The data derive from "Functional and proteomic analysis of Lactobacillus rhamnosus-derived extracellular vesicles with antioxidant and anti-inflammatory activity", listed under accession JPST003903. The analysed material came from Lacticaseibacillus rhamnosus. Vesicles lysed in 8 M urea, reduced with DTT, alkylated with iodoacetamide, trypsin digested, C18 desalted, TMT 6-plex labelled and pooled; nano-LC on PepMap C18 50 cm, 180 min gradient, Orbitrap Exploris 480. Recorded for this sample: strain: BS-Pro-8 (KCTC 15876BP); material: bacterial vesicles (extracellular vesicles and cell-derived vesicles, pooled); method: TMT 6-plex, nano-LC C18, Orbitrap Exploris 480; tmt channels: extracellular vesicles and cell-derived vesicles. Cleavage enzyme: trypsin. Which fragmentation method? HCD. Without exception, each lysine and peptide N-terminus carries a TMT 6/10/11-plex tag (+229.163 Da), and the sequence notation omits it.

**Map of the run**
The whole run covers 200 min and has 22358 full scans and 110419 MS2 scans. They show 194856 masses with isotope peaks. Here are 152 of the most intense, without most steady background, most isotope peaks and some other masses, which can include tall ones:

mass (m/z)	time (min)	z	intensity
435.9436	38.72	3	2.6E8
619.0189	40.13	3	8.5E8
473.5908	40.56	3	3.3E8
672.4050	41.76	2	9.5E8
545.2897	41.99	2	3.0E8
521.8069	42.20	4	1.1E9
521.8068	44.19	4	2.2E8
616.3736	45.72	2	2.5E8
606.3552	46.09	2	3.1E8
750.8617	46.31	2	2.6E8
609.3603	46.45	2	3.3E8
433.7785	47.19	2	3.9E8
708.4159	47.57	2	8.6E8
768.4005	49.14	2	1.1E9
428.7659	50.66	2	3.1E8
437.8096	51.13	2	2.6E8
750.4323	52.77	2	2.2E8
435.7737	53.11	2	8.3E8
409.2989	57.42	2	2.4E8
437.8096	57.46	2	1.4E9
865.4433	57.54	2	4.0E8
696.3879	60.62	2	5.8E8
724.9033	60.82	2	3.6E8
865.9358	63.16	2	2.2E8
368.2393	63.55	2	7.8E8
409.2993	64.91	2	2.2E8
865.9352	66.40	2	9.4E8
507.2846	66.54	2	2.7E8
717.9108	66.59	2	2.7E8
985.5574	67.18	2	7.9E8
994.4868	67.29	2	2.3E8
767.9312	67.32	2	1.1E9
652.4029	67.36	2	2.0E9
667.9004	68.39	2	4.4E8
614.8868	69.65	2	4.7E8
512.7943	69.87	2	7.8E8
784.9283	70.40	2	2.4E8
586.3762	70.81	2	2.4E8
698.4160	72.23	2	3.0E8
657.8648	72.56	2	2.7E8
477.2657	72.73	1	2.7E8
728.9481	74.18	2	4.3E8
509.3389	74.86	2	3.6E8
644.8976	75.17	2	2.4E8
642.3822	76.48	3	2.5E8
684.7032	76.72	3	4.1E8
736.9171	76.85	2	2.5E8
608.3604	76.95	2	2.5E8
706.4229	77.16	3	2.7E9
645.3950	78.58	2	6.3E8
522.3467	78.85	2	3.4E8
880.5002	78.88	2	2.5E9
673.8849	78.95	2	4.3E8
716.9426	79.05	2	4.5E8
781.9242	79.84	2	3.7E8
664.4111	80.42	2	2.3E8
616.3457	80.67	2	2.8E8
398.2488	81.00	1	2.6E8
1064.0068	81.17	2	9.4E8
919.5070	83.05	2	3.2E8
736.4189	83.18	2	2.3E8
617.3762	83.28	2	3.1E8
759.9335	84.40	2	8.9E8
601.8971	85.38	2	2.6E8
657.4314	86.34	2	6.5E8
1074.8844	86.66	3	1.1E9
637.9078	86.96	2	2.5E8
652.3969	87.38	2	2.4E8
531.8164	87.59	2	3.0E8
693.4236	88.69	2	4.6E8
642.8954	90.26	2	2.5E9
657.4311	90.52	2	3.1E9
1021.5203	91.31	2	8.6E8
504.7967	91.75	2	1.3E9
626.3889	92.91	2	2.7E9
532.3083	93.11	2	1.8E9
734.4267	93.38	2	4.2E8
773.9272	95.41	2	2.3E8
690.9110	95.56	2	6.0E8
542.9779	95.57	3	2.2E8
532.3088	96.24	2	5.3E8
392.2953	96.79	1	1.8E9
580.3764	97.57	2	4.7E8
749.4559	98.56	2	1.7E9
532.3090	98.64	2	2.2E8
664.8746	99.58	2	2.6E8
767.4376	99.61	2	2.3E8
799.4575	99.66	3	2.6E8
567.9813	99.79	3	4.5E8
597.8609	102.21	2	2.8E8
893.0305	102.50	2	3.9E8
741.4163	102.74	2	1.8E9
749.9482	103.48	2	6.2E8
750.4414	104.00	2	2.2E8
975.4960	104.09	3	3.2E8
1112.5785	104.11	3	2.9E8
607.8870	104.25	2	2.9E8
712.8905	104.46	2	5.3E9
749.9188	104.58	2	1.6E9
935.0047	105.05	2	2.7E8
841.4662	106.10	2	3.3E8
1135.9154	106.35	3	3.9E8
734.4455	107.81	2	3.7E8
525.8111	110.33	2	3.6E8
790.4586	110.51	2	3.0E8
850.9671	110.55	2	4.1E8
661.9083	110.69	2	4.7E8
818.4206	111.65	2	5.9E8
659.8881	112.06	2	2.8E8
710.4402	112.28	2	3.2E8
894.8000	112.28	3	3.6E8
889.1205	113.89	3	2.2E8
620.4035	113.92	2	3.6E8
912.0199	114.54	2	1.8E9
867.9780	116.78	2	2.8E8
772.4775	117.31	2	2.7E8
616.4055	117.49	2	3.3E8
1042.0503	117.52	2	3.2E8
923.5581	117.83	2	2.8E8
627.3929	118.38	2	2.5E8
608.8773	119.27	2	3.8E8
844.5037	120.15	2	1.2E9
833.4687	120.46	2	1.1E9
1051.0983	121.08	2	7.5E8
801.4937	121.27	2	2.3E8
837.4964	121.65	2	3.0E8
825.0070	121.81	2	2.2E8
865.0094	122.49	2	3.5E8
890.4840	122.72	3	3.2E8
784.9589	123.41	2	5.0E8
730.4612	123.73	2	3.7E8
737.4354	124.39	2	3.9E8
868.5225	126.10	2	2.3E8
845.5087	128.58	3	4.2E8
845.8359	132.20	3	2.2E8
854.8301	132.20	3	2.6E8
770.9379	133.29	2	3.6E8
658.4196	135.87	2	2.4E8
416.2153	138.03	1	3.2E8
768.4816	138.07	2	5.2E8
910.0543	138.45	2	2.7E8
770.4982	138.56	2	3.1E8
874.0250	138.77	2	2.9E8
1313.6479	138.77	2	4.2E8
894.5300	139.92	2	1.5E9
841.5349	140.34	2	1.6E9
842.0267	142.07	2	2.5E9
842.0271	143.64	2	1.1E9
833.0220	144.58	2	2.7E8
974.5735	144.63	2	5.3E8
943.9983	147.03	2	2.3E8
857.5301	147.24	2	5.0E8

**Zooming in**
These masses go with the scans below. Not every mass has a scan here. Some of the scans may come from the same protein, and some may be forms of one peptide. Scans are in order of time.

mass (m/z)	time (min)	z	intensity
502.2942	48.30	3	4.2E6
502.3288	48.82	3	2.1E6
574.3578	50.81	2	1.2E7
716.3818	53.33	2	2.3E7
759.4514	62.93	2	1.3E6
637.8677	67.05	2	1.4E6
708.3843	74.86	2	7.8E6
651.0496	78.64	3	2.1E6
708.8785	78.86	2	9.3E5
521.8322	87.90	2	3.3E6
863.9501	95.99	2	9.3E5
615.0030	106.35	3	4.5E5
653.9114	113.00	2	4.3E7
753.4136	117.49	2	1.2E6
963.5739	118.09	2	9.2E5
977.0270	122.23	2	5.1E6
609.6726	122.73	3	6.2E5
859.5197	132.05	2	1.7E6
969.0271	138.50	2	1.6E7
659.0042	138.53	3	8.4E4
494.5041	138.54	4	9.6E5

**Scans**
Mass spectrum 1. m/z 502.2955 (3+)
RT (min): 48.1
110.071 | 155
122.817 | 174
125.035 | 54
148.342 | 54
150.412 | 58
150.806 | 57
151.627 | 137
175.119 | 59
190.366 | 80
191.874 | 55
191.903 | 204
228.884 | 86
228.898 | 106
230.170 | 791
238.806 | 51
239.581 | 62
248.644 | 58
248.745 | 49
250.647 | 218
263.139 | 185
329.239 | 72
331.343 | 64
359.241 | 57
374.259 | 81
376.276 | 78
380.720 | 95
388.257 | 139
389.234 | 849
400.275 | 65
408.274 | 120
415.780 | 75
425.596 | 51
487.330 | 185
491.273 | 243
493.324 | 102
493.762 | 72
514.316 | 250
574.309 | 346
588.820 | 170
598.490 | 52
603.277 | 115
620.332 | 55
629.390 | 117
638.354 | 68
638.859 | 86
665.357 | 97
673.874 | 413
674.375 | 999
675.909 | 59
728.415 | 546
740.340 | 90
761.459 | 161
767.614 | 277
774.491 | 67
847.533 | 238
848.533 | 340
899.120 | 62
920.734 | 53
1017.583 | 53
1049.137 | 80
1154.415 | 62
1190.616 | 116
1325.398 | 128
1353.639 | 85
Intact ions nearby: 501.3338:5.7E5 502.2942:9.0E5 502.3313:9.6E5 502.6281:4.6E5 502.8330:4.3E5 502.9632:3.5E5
Fragment annotation:
376.276 y_1 +K
389.234 y_4 2+ +MNR
588.820 y_8 2+
329.239 b_1 +V
400.275 b_2 +A
514.316 b_3 +N
728.415 b_5 +VD
629.390 y_3-NH3
380.720 y_4-NH3 2+
230.170 whole tag
Likeliest peptide: VANVDMNRK (prob. 0.60)

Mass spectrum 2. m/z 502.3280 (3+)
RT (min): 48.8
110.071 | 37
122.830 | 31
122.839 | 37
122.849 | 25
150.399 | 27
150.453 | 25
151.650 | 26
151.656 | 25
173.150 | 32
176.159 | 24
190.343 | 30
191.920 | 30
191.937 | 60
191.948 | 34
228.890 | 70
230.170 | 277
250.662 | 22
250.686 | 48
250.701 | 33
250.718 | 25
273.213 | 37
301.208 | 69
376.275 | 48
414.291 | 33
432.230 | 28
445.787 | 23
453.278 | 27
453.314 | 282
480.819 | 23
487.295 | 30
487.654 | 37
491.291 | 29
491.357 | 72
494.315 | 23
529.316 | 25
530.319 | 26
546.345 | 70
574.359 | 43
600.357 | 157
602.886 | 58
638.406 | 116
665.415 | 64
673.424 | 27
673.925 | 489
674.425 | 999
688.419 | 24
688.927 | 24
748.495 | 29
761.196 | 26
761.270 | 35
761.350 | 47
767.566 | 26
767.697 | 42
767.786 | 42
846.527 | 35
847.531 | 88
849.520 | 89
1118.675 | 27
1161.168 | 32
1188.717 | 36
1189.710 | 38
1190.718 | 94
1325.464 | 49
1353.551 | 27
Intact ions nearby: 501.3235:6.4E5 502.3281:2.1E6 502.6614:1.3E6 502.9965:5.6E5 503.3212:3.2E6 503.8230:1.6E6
Fragment annotation:
376.275 y_1 +K
453.314 y_4 2+ +TAK
546.345 y_6 2+ +AD
602.886 y_7 2+ +L
301.208 b_1 +A
414.291 b_2 +L
600.357 b_4 +AD
273.213 a_1
230.170 whole tag
Likeliest peptide: ALADTAKK (prob. 0.50)

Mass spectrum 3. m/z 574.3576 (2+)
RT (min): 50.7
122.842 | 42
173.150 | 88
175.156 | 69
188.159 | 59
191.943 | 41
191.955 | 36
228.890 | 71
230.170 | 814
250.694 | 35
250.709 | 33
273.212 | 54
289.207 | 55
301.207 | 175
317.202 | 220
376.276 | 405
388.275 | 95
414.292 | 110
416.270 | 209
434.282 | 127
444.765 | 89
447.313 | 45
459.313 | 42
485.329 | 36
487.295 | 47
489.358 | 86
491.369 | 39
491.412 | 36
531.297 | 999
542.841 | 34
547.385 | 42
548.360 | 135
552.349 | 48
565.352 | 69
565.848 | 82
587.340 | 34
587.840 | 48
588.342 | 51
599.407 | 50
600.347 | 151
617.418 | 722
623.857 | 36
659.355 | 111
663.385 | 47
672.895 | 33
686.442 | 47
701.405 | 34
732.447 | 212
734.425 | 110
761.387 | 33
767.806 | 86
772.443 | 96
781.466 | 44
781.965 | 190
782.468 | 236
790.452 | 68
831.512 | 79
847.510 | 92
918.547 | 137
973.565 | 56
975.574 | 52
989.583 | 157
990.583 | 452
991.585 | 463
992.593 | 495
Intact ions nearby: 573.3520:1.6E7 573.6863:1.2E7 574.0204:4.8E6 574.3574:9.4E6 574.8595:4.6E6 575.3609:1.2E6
Fragment annotation:
376.276 y_1 +K
447.313 y_2 +A
548.360 y_3 +T
663.385 y_4 +D
734.425 y_5 +A
847.510 y_6 +L
301.207 b_1 +A
414.292 b_2 +L
485.329 b_3 +A
701.405 b_5 +DT
772.443 b_6 +A
273.212 a_1
565.352 parent-H2O 2+
565.848 parent-NH3 2+
230.170 whole tag
Likeliest peptide: ALADTAK (prob. 0.99)

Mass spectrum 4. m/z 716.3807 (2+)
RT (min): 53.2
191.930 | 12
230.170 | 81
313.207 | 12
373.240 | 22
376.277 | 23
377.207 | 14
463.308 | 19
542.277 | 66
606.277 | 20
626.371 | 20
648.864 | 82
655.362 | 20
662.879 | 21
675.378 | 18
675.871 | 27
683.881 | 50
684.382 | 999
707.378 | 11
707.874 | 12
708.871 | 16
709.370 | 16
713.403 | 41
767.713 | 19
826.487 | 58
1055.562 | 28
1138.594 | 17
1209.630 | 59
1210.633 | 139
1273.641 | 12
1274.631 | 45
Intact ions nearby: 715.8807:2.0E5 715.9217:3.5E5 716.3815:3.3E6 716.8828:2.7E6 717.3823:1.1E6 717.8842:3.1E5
Fragment annotation:
376.277 y_1 +K
463.308 y_2 +S
626.371 y_3 +Y
713.403 y_4 +S
826.487 y_5 +I
1055.562 y_7 +ND
377.207 b_1 +M[Oxidation]
606.277 b_3 +ND
542.277 b_3-CH4SO
655.362 b_4-CH4SO
684.382 parent-CH4SO 2+
707.378 parent-H2O 2+
707.874 parent-NH3 2+
230.170 whole tag
Likeliest peptide: M[Oxidation]NDISYSK (prob. 0.90)

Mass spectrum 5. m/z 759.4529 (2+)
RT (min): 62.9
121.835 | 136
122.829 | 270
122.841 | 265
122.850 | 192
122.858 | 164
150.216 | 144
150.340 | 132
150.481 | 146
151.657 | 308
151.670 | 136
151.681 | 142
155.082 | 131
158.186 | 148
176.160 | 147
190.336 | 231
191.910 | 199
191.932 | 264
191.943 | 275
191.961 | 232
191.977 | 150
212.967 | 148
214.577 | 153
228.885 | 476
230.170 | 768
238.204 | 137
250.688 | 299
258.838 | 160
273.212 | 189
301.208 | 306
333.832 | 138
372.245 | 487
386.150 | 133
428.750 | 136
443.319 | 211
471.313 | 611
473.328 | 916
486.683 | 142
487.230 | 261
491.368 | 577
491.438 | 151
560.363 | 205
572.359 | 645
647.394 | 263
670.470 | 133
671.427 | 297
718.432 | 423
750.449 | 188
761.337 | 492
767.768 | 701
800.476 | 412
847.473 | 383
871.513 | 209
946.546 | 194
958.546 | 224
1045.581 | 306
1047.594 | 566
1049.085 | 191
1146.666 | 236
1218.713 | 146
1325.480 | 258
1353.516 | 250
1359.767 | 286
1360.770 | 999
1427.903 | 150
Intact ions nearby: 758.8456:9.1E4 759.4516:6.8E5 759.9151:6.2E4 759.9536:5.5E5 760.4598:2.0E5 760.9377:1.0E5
Fragment annotation:
473.328 y_2 +PK
560.363 y_3 +S
647.394 y_4 +S
718.432 y_5 +A
847.473 y_6 +E
946.546 y_7 +V
1047.594 y_8 +T
1146.666 y_9 +V
301.208 b_1 +A
372.245 b_2 +A
471.313 b_3 +V
572.359 b_4 +T
671.427 b_5 +V
800.476 b_6 +E
871.513 b_7 +A
958.546 b_8 +S
1045.581 b_9 +S
273.212 a_1
443.319 a_3
750.449 parent-H2O 2+
230.170 whole tag
Likeliest peptide: AAVTVEASSPK (prob. 0.99)

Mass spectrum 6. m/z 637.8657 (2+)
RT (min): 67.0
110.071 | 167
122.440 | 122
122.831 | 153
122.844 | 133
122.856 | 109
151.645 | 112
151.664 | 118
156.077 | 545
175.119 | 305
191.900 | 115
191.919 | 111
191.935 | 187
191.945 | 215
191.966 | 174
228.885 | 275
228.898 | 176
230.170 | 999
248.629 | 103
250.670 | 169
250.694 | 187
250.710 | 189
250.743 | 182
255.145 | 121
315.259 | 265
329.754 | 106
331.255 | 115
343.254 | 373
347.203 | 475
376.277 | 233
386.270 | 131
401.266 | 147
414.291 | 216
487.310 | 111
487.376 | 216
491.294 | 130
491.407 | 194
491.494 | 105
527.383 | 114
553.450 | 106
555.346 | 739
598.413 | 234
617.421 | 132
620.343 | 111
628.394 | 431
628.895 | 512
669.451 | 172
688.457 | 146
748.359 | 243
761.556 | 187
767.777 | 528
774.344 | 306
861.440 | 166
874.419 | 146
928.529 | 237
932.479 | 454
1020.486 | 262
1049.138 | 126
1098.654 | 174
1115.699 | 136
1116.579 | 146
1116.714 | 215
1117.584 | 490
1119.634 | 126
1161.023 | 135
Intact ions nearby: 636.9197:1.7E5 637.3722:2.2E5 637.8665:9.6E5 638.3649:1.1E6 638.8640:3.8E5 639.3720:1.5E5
Fragment annotation:
175.119 y_1 +R
347.203 y_3 +TA
748.359 y_8
861.440 y_9 +I
932.479 y_10 +A
343.254 b_1 +L
414.291 b_2 +A
598.413 b_4 +IA
669.451 b_5 +A
928.529 b_8 +GSD
315.259 a_1
230.170 whole tag
Likeliest peptide: LAIAAGSDTAR (prob. 0.99)

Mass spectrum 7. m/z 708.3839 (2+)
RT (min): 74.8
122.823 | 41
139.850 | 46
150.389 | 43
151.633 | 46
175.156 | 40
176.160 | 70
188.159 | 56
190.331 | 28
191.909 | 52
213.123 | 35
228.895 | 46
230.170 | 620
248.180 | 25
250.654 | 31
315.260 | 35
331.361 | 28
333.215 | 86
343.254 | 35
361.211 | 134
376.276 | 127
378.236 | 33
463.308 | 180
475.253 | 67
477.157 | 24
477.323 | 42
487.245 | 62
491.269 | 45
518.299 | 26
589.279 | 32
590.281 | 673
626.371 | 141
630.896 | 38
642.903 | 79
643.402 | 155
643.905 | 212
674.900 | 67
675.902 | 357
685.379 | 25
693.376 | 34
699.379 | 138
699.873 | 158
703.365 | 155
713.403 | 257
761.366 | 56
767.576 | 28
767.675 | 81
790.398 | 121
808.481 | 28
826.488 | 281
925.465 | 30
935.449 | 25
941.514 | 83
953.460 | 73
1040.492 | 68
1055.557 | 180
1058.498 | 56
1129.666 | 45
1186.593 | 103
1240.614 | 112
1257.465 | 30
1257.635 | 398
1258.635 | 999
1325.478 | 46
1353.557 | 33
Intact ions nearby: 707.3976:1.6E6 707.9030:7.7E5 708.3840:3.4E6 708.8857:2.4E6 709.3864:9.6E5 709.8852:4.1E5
Against scan 4, this peptide measures about 15.99 Da lighter. Shared peaks include that scan's y_1, y_2, y_3, y_4, y_5 and y_7. Shifted by that mass: that scan's b_1 to 361.211, b_3 to 590.281.
Fragment annotation:
376.276 y_1 +K
463.308 y_2 +S
626.371 y_3 +Y
713.403 y_4 +S
826.488 y_5 +I
941.514 y_6 +D
1055.557 y_7 +N
361.211 b_1 +M
475.253 b_2 +N
590.281 b_3 +D
703.365 b_4 +I
790.398 b_5 +S
953.460 b_6 +Y
1040.492 b_7 +S
808.481 y_5-H2O
935.449 b_6-H2O
333.215 a_1
925.465 a_6
699.379 parent-H2O 2+
699.873 parent-NH3 2+
230.170 whole tag
Likeliest peptide: MNDISYSK (prob. 0.99)

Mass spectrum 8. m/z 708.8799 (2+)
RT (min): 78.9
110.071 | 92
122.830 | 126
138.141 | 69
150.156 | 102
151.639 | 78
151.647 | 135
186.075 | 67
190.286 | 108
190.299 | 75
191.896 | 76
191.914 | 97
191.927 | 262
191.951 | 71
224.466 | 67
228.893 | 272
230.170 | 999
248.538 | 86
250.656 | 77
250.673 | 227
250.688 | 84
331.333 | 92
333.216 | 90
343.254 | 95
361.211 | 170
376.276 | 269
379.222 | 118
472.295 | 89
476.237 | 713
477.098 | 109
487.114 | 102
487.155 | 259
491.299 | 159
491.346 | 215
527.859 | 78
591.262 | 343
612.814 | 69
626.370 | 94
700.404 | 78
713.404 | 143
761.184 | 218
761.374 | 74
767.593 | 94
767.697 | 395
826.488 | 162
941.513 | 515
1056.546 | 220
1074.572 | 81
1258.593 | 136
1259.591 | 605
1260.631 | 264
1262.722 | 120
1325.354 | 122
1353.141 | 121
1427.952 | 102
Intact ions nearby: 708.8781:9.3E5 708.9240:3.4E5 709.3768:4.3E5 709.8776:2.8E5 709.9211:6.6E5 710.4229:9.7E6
Against scan 7, the neutral mass is about 0.99 Da heavier. Recurring here: scan 7's b_1, y_1, y_3, y_4, y_5 and y_6. Shifted by that mass: scan 7's b_2 to 476.237, b_3 to 591.262, y_7 to 1056.546.
Fragment annotation:
376.276 y_1 +K
626.370 y_3 +YS
713.404 y_4 +S
826.488 y_5 +I
941.513 y_6 +D
1056.546 y_7 +N[Deamidated]
361.211 b_1 +M
476.237 b_2 +N[Deamidated]
591.262 b_3 +D
333.216 a_1
230.170 whole tag
Likeliest peptide: MN[Deamidated]DISYSK (prob. 0.99)

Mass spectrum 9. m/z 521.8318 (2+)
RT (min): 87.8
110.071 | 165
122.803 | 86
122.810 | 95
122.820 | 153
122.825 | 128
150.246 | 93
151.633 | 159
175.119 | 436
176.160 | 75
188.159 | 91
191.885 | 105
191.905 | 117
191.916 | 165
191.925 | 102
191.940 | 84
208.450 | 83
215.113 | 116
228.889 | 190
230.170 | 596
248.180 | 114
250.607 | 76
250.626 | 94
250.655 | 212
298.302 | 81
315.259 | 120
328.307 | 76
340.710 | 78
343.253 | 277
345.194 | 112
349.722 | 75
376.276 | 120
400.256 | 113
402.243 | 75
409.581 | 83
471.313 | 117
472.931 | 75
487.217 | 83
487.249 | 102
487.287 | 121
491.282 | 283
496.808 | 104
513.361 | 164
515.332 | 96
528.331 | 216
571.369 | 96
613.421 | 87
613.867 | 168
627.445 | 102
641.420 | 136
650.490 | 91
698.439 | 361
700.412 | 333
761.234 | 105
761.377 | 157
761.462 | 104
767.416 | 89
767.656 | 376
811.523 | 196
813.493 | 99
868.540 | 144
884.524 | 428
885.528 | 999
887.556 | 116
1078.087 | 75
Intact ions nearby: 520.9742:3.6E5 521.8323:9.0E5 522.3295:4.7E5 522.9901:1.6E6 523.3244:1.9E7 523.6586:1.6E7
Fragment annotation:
175.119 y_1 +R
402.243 y_4 +GIG
515.332 y_5 +L
700.412 y_7 +QG
343.253 b_1 +L
471.313 b_2 +Q
528.331 b_3 +G
641.420 b_4 +L
698.439 b_5 +G
811.523 b_6 +I
868.540 b_7 +G
215.113 y_2-NH3
315.259 a_1
613.421 a_4
230.170 whole tag
Likeliest peptide: LQGLGIGR (prob. 0.99)

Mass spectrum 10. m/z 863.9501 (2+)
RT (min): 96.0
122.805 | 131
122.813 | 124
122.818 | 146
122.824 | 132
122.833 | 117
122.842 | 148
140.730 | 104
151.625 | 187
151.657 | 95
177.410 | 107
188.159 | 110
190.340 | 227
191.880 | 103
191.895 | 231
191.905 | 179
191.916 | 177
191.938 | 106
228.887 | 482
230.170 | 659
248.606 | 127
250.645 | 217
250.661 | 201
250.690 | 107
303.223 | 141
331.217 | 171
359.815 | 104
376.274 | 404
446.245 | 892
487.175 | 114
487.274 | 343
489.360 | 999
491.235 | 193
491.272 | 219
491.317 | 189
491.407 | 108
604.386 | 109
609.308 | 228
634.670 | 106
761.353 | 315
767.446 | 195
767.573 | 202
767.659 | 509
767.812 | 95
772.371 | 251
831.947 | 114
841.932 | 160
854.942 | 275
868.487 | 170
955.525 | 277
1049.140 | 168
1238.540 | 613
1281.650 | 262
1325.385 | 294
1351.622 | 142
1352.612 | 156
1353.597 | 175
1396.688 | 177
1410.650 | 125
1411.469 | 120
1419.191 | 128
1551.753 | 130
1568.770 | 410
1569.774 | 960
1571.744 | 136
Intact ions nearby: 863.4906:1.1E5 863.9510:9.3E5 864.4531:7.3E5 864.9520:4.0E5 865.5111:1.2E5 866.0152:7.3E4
Fragment annotation:
376.274 y_1 +K
489.360 y_2 +L
604.386 y_3 +D
767.446 y_4 +Y
955.525 y_6 +ST
1281.650 y_8 +YY
1396.688 y_9 +D
331.217 b_1 +T
446.245 b_2 +D
609.308 b_3 +Y
772.371 b_4 +Y
1238.540 b_8
1351.622 b_9 +L
303.223 a_1
854.942 parent-H2O 2+
230.170 whole tag
Likeliest peptide: TDYYSTYDLK (prob. 0.99)

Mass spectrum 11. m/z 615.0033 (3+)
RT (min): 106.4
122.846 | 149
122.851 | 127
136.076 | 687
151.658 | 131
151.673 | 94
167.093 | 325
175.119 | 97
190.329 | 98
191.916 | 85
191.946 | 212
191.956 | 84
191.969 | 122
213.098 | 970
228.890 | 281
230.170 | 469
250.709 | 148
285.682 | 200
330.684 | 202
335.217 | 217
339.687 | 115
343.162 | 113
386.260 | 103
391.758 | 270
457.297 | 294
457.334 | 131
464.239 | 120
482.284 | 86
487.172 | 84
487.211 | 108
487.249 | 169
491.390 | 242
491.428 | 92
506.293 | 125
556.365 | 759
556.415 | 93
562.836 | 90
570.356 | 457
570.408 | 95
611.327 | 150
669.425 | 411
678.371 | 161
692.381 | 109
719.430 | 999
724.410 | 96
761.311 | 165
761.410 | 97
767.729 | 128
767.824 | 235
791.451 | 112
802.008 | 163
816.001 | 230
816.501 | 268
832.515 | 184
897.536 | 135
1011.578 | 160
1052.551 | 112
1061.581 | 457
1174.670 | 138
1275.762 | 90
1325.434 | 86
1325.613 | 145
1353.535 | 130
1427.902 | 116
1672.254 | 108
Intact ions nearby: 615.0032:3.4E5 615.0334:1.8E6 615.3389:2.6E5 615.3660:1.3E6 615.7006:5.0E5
Fragment annotation:
175.119 y_1 +R
482.284 y_4 +VAH
611.327 y_5 +E
724.410 y_6 +L
1052.551 y_9 +QEA
464.239 b_2 +SM[Oxidation]
678.371 b_4 +LT
791.451 b_5 +I
230.170 whole tag
Likeliest peptide: SM[Oxidation]LTIQEALEVAHR (prob. 0.90)

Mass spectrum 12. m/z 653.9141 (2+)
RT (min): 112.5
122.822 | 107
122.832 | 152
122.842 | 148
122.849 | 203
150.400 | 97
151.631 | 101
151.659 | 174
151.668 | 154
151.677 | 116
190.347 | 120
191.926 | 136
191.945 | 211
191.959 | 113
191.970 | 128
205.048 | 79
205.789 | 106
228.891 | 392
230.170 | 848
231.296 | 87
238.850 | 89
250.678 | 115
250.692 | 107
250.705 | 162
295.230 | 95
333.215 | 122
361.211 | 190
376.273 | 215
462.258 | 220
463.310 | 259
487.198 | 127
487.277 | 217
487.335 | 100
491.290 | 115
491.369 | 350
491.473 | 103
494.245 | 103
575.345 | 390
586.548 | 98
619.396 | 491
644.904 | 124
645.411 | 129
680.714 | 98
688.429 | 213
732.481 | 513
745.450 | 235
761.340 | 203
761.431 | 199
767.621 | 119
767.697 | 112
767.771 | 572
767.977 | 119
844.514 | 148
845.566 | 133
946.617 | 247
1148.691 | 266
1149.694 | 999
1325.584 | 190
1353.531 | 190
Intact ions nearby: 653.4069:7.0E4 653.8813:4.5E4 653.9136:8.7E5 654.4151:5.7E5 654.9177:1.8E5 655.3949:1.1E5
Fragment annotation:
376.273 y_1 +K
463.310 y_2 +S
619.396 y_4 +GV
732.481 y_5 +L
845.566 y_6 +I
946.617 y_7 +T
361.211 b_1 +M
462.258 b_2 +T
575.345 b_3 +I
688.429 b_4 +L
745.450 b_5 +G
844.514 b_6 +V
333.215 a_1
644.904 parent-H2O 2+
645.411 parent-NH3 2+
230.170 whole tag
Likeliest peptide: MTILGVSK (prob. 0.99)

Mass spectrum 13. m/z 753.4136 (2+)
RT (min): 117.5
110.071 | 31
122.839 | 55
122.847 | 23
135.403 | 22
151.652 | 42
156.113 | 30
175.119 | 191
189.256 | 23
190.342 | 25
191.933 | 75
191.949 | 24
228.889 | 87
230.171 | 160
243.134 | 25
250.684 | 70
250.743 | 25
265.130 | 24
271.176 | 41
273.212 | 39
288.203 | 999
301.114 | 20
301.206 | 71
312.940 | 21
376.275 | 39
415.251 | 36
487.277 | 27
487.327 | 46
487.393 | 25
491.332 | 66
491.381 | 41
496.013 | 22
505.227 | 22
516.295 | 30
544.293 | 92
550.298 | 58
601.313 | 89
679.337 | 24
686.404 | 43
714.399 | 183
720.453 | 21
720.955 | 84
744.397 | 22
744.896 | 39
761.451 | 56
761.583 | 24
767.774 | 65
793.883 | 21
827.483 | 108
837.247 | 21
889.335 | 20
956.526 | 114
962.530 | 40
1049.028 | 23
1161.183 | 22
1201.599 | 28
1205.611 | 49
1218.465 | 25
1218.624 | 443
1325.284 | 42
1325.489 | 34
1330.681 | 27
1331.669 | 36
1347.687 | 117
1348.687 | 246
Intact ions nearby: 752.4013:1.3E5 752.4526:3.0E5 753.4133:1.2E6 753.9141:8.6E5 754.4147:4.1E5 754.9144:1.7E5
Fragment annotation:
175.119 y_1 +R
288.203 y_2 +I
550.298 y_4 +FD
679.337 y_5 +E
962.530 y_8 +GII
1205.611 y_10 +NE
301.206 b_1 +A
415.251 b_2 +N
544.293 b_3 +E
601.313 b_4 +G
714.399 b_5 +I
827.483 b_6 +I
956.526 b_7 +E
1218.624 b_9 +FD
271.176 y_2-NH3
1201.599 b_9-NH3
273.212 a_1
516.295 a_3
686.404 a_5
744.896 parent-NH3 2+
243.134 int. IE
301.114 int. NEG
505.227 int. IEFD
230.171 whole tag
Likeliest peptide: ANEGIIEFDIR (prob. 0.99)

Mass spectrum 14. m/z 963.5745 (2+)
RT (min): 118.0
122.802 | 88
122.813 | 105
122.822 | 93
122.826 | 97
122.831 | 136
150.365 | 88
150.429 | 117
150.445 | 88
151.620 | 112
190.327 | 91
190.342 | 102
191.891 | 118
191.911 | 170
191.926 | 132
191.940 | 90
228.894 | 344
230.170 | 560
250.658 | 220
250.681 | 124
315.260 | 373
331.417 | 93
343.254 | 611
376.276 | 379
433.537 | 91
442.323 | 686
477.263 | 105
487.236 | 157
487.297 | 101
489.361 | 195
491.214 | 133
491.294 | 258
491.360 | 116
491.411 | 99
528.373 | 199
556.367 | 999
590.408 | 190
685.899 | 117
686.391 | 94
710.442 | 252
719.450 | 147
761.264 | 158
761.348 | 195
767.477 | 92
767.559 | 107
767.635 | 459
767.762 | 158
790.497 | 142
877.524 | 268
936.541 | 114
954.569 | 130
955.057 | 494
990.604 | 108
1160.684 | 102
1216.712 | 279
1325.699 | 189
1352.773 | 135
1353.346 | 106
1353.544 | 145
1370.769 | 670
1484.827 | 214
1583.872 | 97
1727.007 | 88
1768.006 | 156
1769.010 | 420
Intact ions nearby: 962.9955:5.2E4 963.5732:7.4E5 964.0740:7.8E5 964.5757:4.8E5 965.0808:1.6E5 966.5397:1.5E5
Fragment annotation:
376.276 y_1 +K
489.361 y_2 +L
590.408 y_3 +T
719.450 y_4 +E
790.497 y_5 +A
877.524 y_6 +S
990.604 y_7 +I
1216.712 y_9 +PE
1370.769 y_11 +PG
685.899 y_11 2+
1484.827 y_12 +N
1583.872 y_13 +V
343.254 b_1 +L
442.323 b_2 +V
556.367 b_3 +N
710.442 b_5 +PG
936.541 b_7 +PE
487.297 y_7-NH3 2+
1352.773 y_11-H2O
315.260 a_1
528.373 a_3
954.569 parent-H2O 2+
955.057 parent-NH3 2+
230.170 whole tag
Likeliest peptide: LVNPGPEISAETLK (prob. 0.99)

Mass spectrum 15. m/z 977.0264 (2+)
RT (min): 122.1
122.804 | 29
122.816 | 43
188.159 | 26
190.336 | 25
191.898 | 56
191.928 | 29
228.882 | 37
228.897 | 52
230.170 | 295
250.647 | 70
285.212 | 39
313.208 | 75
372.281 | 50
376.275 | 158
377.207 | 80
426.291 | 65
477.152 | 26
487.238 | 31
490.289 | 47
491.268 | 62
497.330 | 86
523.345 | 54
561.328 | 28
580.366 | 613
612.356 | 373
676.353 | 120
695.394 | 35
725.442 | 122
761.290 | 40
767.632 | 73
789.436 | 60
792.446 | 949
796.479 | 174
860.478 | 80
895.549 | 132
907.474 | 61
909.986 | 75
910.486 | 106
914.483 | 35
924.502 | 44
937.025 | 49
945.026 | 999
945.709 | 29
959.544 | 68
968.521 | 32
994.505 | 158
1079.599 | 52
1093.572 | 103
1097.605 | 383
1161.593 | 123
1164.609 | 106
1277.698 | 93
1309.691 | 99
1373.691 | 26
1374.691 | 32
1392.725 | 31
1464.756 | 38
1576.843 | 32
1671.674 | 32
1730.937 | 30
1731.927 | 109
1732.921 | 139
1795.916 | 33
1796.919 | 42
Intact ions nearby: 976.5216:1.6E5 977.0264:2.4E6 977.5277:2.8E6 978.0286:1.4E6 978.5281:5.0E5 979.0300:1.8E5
Fragment annotation:
376.275 y_1 +K
523.345 y_2 +F
580.366 y_3 +G
695.394 y_4 +D
792.446 y_5 +P
907.474 y_6 +D
994.505 y_7 +S
1093.572 y_8 +V
1164.609 y_9 +A
1277.698 y_10 +L
1392.725 y_11 +D
1576.843 y_13 +LA
377.207 b_1 +M[Oxidation]
490.289 b_2 +L
561.328 b_3 +A
676.353 b_4 +D
789.436 b_5 +L
860.478 b_6 +A
959.544 b_7 +V
1161.593 b_9 +SD
1373.691 b_11 +PD
426.291 b_2-CH4SO
497.330 b_3-CH4SO
612.356 b_4-CH4SO
725.442 b_5-CH4SO
796.479 b_6-CH4SO
895.549 b_7-CH4SO
1097.605 b_9-CH4SO
1309.691 b_11-CH4SO
945.026 parent-CH4SO 2+
968.521 parent-NH3 2+
230.170 whole tag
1374.691 b_11 13C
Likeliest peptide: M[Oxidation]LADLAVSDPDGFK (prob. 0.99)

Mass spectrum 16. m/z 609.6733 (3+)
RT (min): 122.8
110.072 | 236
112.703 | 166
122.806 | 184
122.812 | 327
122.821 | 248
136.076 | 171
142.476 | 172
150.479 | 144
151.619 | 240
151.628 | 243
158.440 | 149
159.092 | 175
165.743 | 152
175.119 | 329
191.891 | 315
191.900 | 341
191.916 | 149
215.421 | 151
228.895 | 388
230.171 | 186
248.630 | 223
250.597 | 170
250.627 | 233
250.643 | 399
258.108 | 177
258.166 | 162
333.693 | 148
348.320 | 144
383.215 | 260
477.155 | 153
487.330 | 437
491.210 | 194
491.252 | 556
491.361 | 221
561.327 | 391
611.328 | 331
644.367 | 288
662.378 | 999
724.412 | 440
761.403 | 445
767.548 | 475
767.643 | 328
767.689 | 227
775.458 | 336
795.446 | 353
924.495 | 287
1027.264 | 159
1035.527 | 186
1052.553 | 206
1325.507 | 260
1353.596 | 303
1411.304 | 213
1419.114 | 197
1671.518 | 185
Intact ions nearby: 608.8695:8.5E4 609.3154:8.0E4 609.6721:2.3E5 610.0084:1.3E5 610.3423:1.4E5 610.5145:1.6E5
Relative to scan 11, this peptide measures about 15.99 Da lighter. Recurring here: that scan's y_1, y_5, y_6 and y_9. Shifted by that mass: that scan's b_4 to 662.378, b_5 to 775.458.
Fragment annotation:
175.119 y_1 +R
383.215 y_3 +AH
611.328 y_5 +EV
724.412 y_6 +L
795.446 y_7 +A
924.495 y_8 +E
1052.553 y_9 +Q
561.327 b_3 +SML
662.378 b_4 +T
775.458 b_5 +I
1035.527 y_9-NH3
644.367 b_4-H2O
110.072 immonium H
230.171 whole tag
Likeliest peptide: SMLTIQEALEVAHR (prob. 0.99)

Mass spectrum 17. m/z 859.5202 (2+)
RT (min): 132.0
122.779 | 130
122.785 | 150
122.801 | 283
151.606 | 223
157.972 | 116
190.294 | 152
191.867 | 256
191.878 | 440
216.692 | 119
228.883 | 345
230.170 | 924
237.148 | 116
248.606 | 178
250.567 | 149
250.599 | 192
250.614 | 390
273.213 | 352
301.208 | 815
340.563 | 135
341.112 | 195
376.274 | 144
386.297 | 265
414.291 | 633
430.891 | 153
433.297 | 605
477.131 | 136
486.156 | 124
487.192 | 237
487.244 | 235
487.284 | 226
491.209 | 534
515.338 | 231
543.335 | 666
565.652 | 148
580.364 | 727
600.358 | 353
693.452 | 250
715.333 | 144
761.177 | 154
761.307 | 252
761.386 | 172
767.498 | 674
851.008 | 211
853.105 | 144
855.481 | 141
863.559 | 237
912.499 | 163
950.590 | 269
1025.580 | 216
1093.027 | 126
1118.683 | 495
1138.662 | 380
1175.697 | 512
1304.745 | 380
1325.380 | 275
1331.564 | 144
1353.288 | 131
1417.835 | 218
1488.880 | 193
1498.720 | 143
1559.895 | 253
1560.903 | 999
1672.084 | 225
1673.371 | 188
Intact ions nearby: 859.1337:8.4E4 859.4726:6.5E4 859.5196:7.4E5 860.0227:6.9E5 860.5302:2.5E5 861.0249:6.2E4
Fragment annotation:
376.274 y_1 +K
433.297 y_2 +G
580.364 y_3 +F
693.452 y_4 +I
863.559 y_6 +GL
950.590 y_7 +S
1118.683 y_9 +PA
1175.697 y_10 +G
1304.745 y_11 +E
1417.835 y_12 +I
301.208 b_1 +A
414.291 b_2 +I
543.335 b_3 +E
600.358 b_4 +G
855.481 b_7 +PAS
912.499 b_8 +G
1025.580 b_9 +L
1138.662 b_10 +I
273.213 a_1
386.297 a_2
515.338 a_3
851.008 parent-NH3 2+
230.170 whole tag
Likeliest peptide: AIEGPASGLIFGK (prob. 0.99)

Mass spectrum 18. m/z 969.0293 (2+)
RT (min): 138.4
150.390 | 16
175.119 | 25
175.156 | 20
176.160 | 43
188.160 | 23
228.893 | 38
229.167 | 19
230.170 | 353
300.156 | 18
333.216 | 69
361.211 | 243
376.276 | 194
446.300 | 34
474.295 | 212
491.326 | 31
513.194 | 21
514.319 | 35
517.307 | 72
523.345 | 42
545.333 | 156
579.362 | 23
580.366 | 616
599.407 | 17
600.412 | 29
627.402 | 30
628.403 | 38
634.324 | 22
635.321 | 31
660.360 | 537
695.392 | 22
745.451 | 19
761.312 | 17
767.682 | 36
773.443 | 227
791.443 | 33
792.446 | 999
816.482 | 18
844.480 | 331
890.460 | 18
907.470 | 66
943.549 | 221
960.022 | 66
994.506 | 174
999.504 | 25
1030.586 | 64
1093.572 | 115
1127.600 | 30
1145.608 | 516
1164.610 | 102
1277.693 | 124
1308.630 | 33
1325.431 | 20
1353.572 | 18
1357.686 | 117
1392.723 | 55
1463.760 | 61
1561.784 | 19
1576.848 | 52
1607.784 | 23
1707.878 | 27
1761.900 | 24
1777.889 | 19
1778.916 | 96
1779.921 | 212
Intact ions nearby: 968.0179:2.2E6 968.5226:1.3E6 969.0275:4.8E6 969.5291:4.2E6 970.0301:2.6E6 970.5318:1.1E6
Relative to scan 15, this peptide measures about 15.99 Da lighter. The peaks in common include scan 15's y_5, y_6, y_7, y_8, y_9, y_10, y_11 and y_13. Moved by the same mass: scan 15's b_1 to 361.211, b_2 to 474.295, b_3 to 545.333, b_4 to 660.360, b_5 to 773.443.
Fragment annotation:
376.276 y_1 +K
523.345 y_2 +F
580.366 y_3 +G
695.392 y_4 +D
792.446 y_5 +P
907.470 y_6 +D
994.506 y_7 +S
1093.572 y_8 +V
1164.610 y_9 +A
1277.693 y_10 +L
1392.723 y_11 +D
1463.760 y_12 +A
1576.848 y_13 +L
361.211 b_1 +M
474.295 b_2 +L
545.333 b_3 +A
660.360 b_4 +D
773.443 b_5 +L
844.480 b_6 +A
943.549 b_7 +V
1030.586 b_8 +S
1145.608 b_9 +D
1357.686 b_11 +PD
1561.784 b_13 +GF
1127.600 b_9-H2O
333.216 a_1
446.300 a_2
745.451 a_5
816.482 a_6
960.022 parent-H2O 2+
300.156 int. LAD
230.170 whole tag
Likeliest peptide: MLADLAVSDPDGFK (prob. 0.99)

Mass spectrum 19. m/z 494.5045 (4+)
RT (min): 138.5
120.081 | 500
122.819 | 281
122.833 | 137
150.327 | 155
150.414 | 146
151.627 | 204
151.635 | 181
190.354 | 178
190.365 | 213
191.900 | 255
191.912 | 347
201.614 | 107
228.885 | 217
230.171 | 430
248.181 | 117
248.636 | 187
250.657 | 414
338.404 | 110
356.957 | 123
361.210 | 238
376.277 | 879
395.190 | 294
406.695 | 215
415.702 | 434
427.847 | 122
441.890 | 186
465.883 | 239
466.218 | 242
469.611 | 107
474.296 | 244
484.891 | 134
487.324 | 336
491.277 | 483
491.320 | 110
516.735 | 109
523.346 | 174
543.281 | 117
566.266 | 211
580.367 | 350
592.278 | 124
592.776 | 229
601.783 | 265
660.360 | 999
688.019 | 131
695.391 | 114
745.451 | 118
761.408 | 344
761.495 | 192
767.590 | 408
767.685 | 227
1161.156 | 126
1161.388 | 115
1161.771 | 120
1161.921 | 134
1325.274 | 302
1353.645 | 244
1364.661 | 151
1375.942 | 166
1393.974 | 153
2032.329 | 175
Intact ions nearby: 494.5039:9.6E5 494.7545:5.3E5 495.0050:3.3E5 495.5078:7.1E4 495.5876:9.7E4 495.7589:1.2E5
Compared with scan 18, the neutral mass is about 37.94 Da heavier. Recurring here: scan 18's b_1, b_2, b_4, y_1, y_2, y_3 and y_4.
Fragment annotation:
376.277 y_1 +K
523.346 y_2 +F
580.367 y_3 +G
695.391 y_4 +D
516.735 y_7 2+ +SD[Cation:Ca]P
566.266 y_8 2+ +V
601.783 y_9 2+ +A
361.210 b_1 +M
474.296 b_2 +L
660.360 b_4 +AD
592.776 y_9-H2O 2+
120.081 immonium F
230.171 whole tag
Likeliest peptide: MLADLAVSDPDGFK with a calcium ion in place of two protons (+37.947 Da) (unlocalised) (prob. 0.90)

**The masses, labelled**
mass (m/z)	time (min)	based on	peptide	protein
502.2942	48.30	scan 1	VANVDMNRK (uncertain)	rplT, if the peptide is right
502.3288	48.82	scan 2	ALADTAKK (uncertain)	rplT, if the peptide is right
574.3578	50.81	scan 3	ALADTAK	rplT
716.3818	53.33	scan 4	M[Oxidation]NDISYSK	rplT
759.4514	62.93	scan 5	AAVTVEASSPK	DgaE family pyridoxal phosphate-dependent ammonia lyase (A0A508YPU8)
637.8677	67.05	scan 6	LAIAAGSDTAR	pfkB
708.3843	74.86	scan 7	MNDISYSK	rplT
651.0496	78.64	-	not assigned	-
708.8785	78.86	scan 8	MN[Deamidated]DISYSK	rplT
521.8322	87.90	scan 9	LQGLGIGR	DgaE family pyridoxal phosphate-dependent ammonia lyase (A0A508YPU8)
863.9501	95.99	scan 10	TDYYSTYDLK	DgaE family pyridoxal phosphate-dependent ammonia lyase (A0A508YPU8)
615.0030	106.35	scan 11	SM[Oxidation]LTIQEALEVAHR	DgaE family pyridoxal phosphate-dependent ammonia lyase (A0A508YPU8)
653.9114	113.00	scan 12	MTILGVSK	DgaE family pyridoxal phosphate-dependent ammonia lyase (A0A508YPU8)
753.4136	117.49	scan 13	ANEGIIEFDIR	DgaE family pyridoxal phosphate-dependent ammonia lyase (A0A508YPU8)
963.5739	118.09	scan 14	LVNPGPEISAETLK	pfkB
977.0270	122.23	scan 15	M[Oxidation]LADLAVSDPDGFK	rplT
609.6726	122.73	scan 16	SMLTIQEALEVAHR	DgaE family pyridoxal phosphate-dependent ammonia lyase (A0A508YPU8)
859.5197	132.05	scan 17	AIEGPASGLIFGK	DgaE family pyridoxal phosphate-dependent ammonia lyase (A0A508YPU8)
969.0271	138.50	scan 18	MLADLAVSDPDGFK	rplT
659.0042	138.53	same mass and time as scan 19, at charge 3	MLADLAVSDPDGFK, carrying a calcium ion in place of two protons (+37.947 Da) at an undetermined site	rplT
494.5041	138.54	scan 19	MLADLAVSDPDGFK plus a calcium ion in place of two protons (+37.947 Da), site not determined	rplT

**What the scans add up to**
- Scans 3, 4, 7, 8, 15, 18 and 19: 3 peptides of Large ribosomal subunit protein bL20 (rplT, A0A0E3CQW6). These scans cover residues 71-78 and 94-114 of its 118 residues. Scans 1 and 2 may belong here too.
- Scans 5, 9, 10, 11, 12, 13, 16 and 17: 7 peptides of DgaE family pyridoxal phosphate-dependent ammonia lyase (E6L36_01095, A0A508YPU8). These scans cover residues 2-11, 20-27, 167-180, 213-225, 234-241, 304-314 and 337-347 of its 366 residues.
- Scans 6 and 14: 2 peptides of Tagatose-6-phosphate kinase (pfkB, A0AAP8IZZ4). These scans cover residues 104-117 and 275-285 of its 309 residues.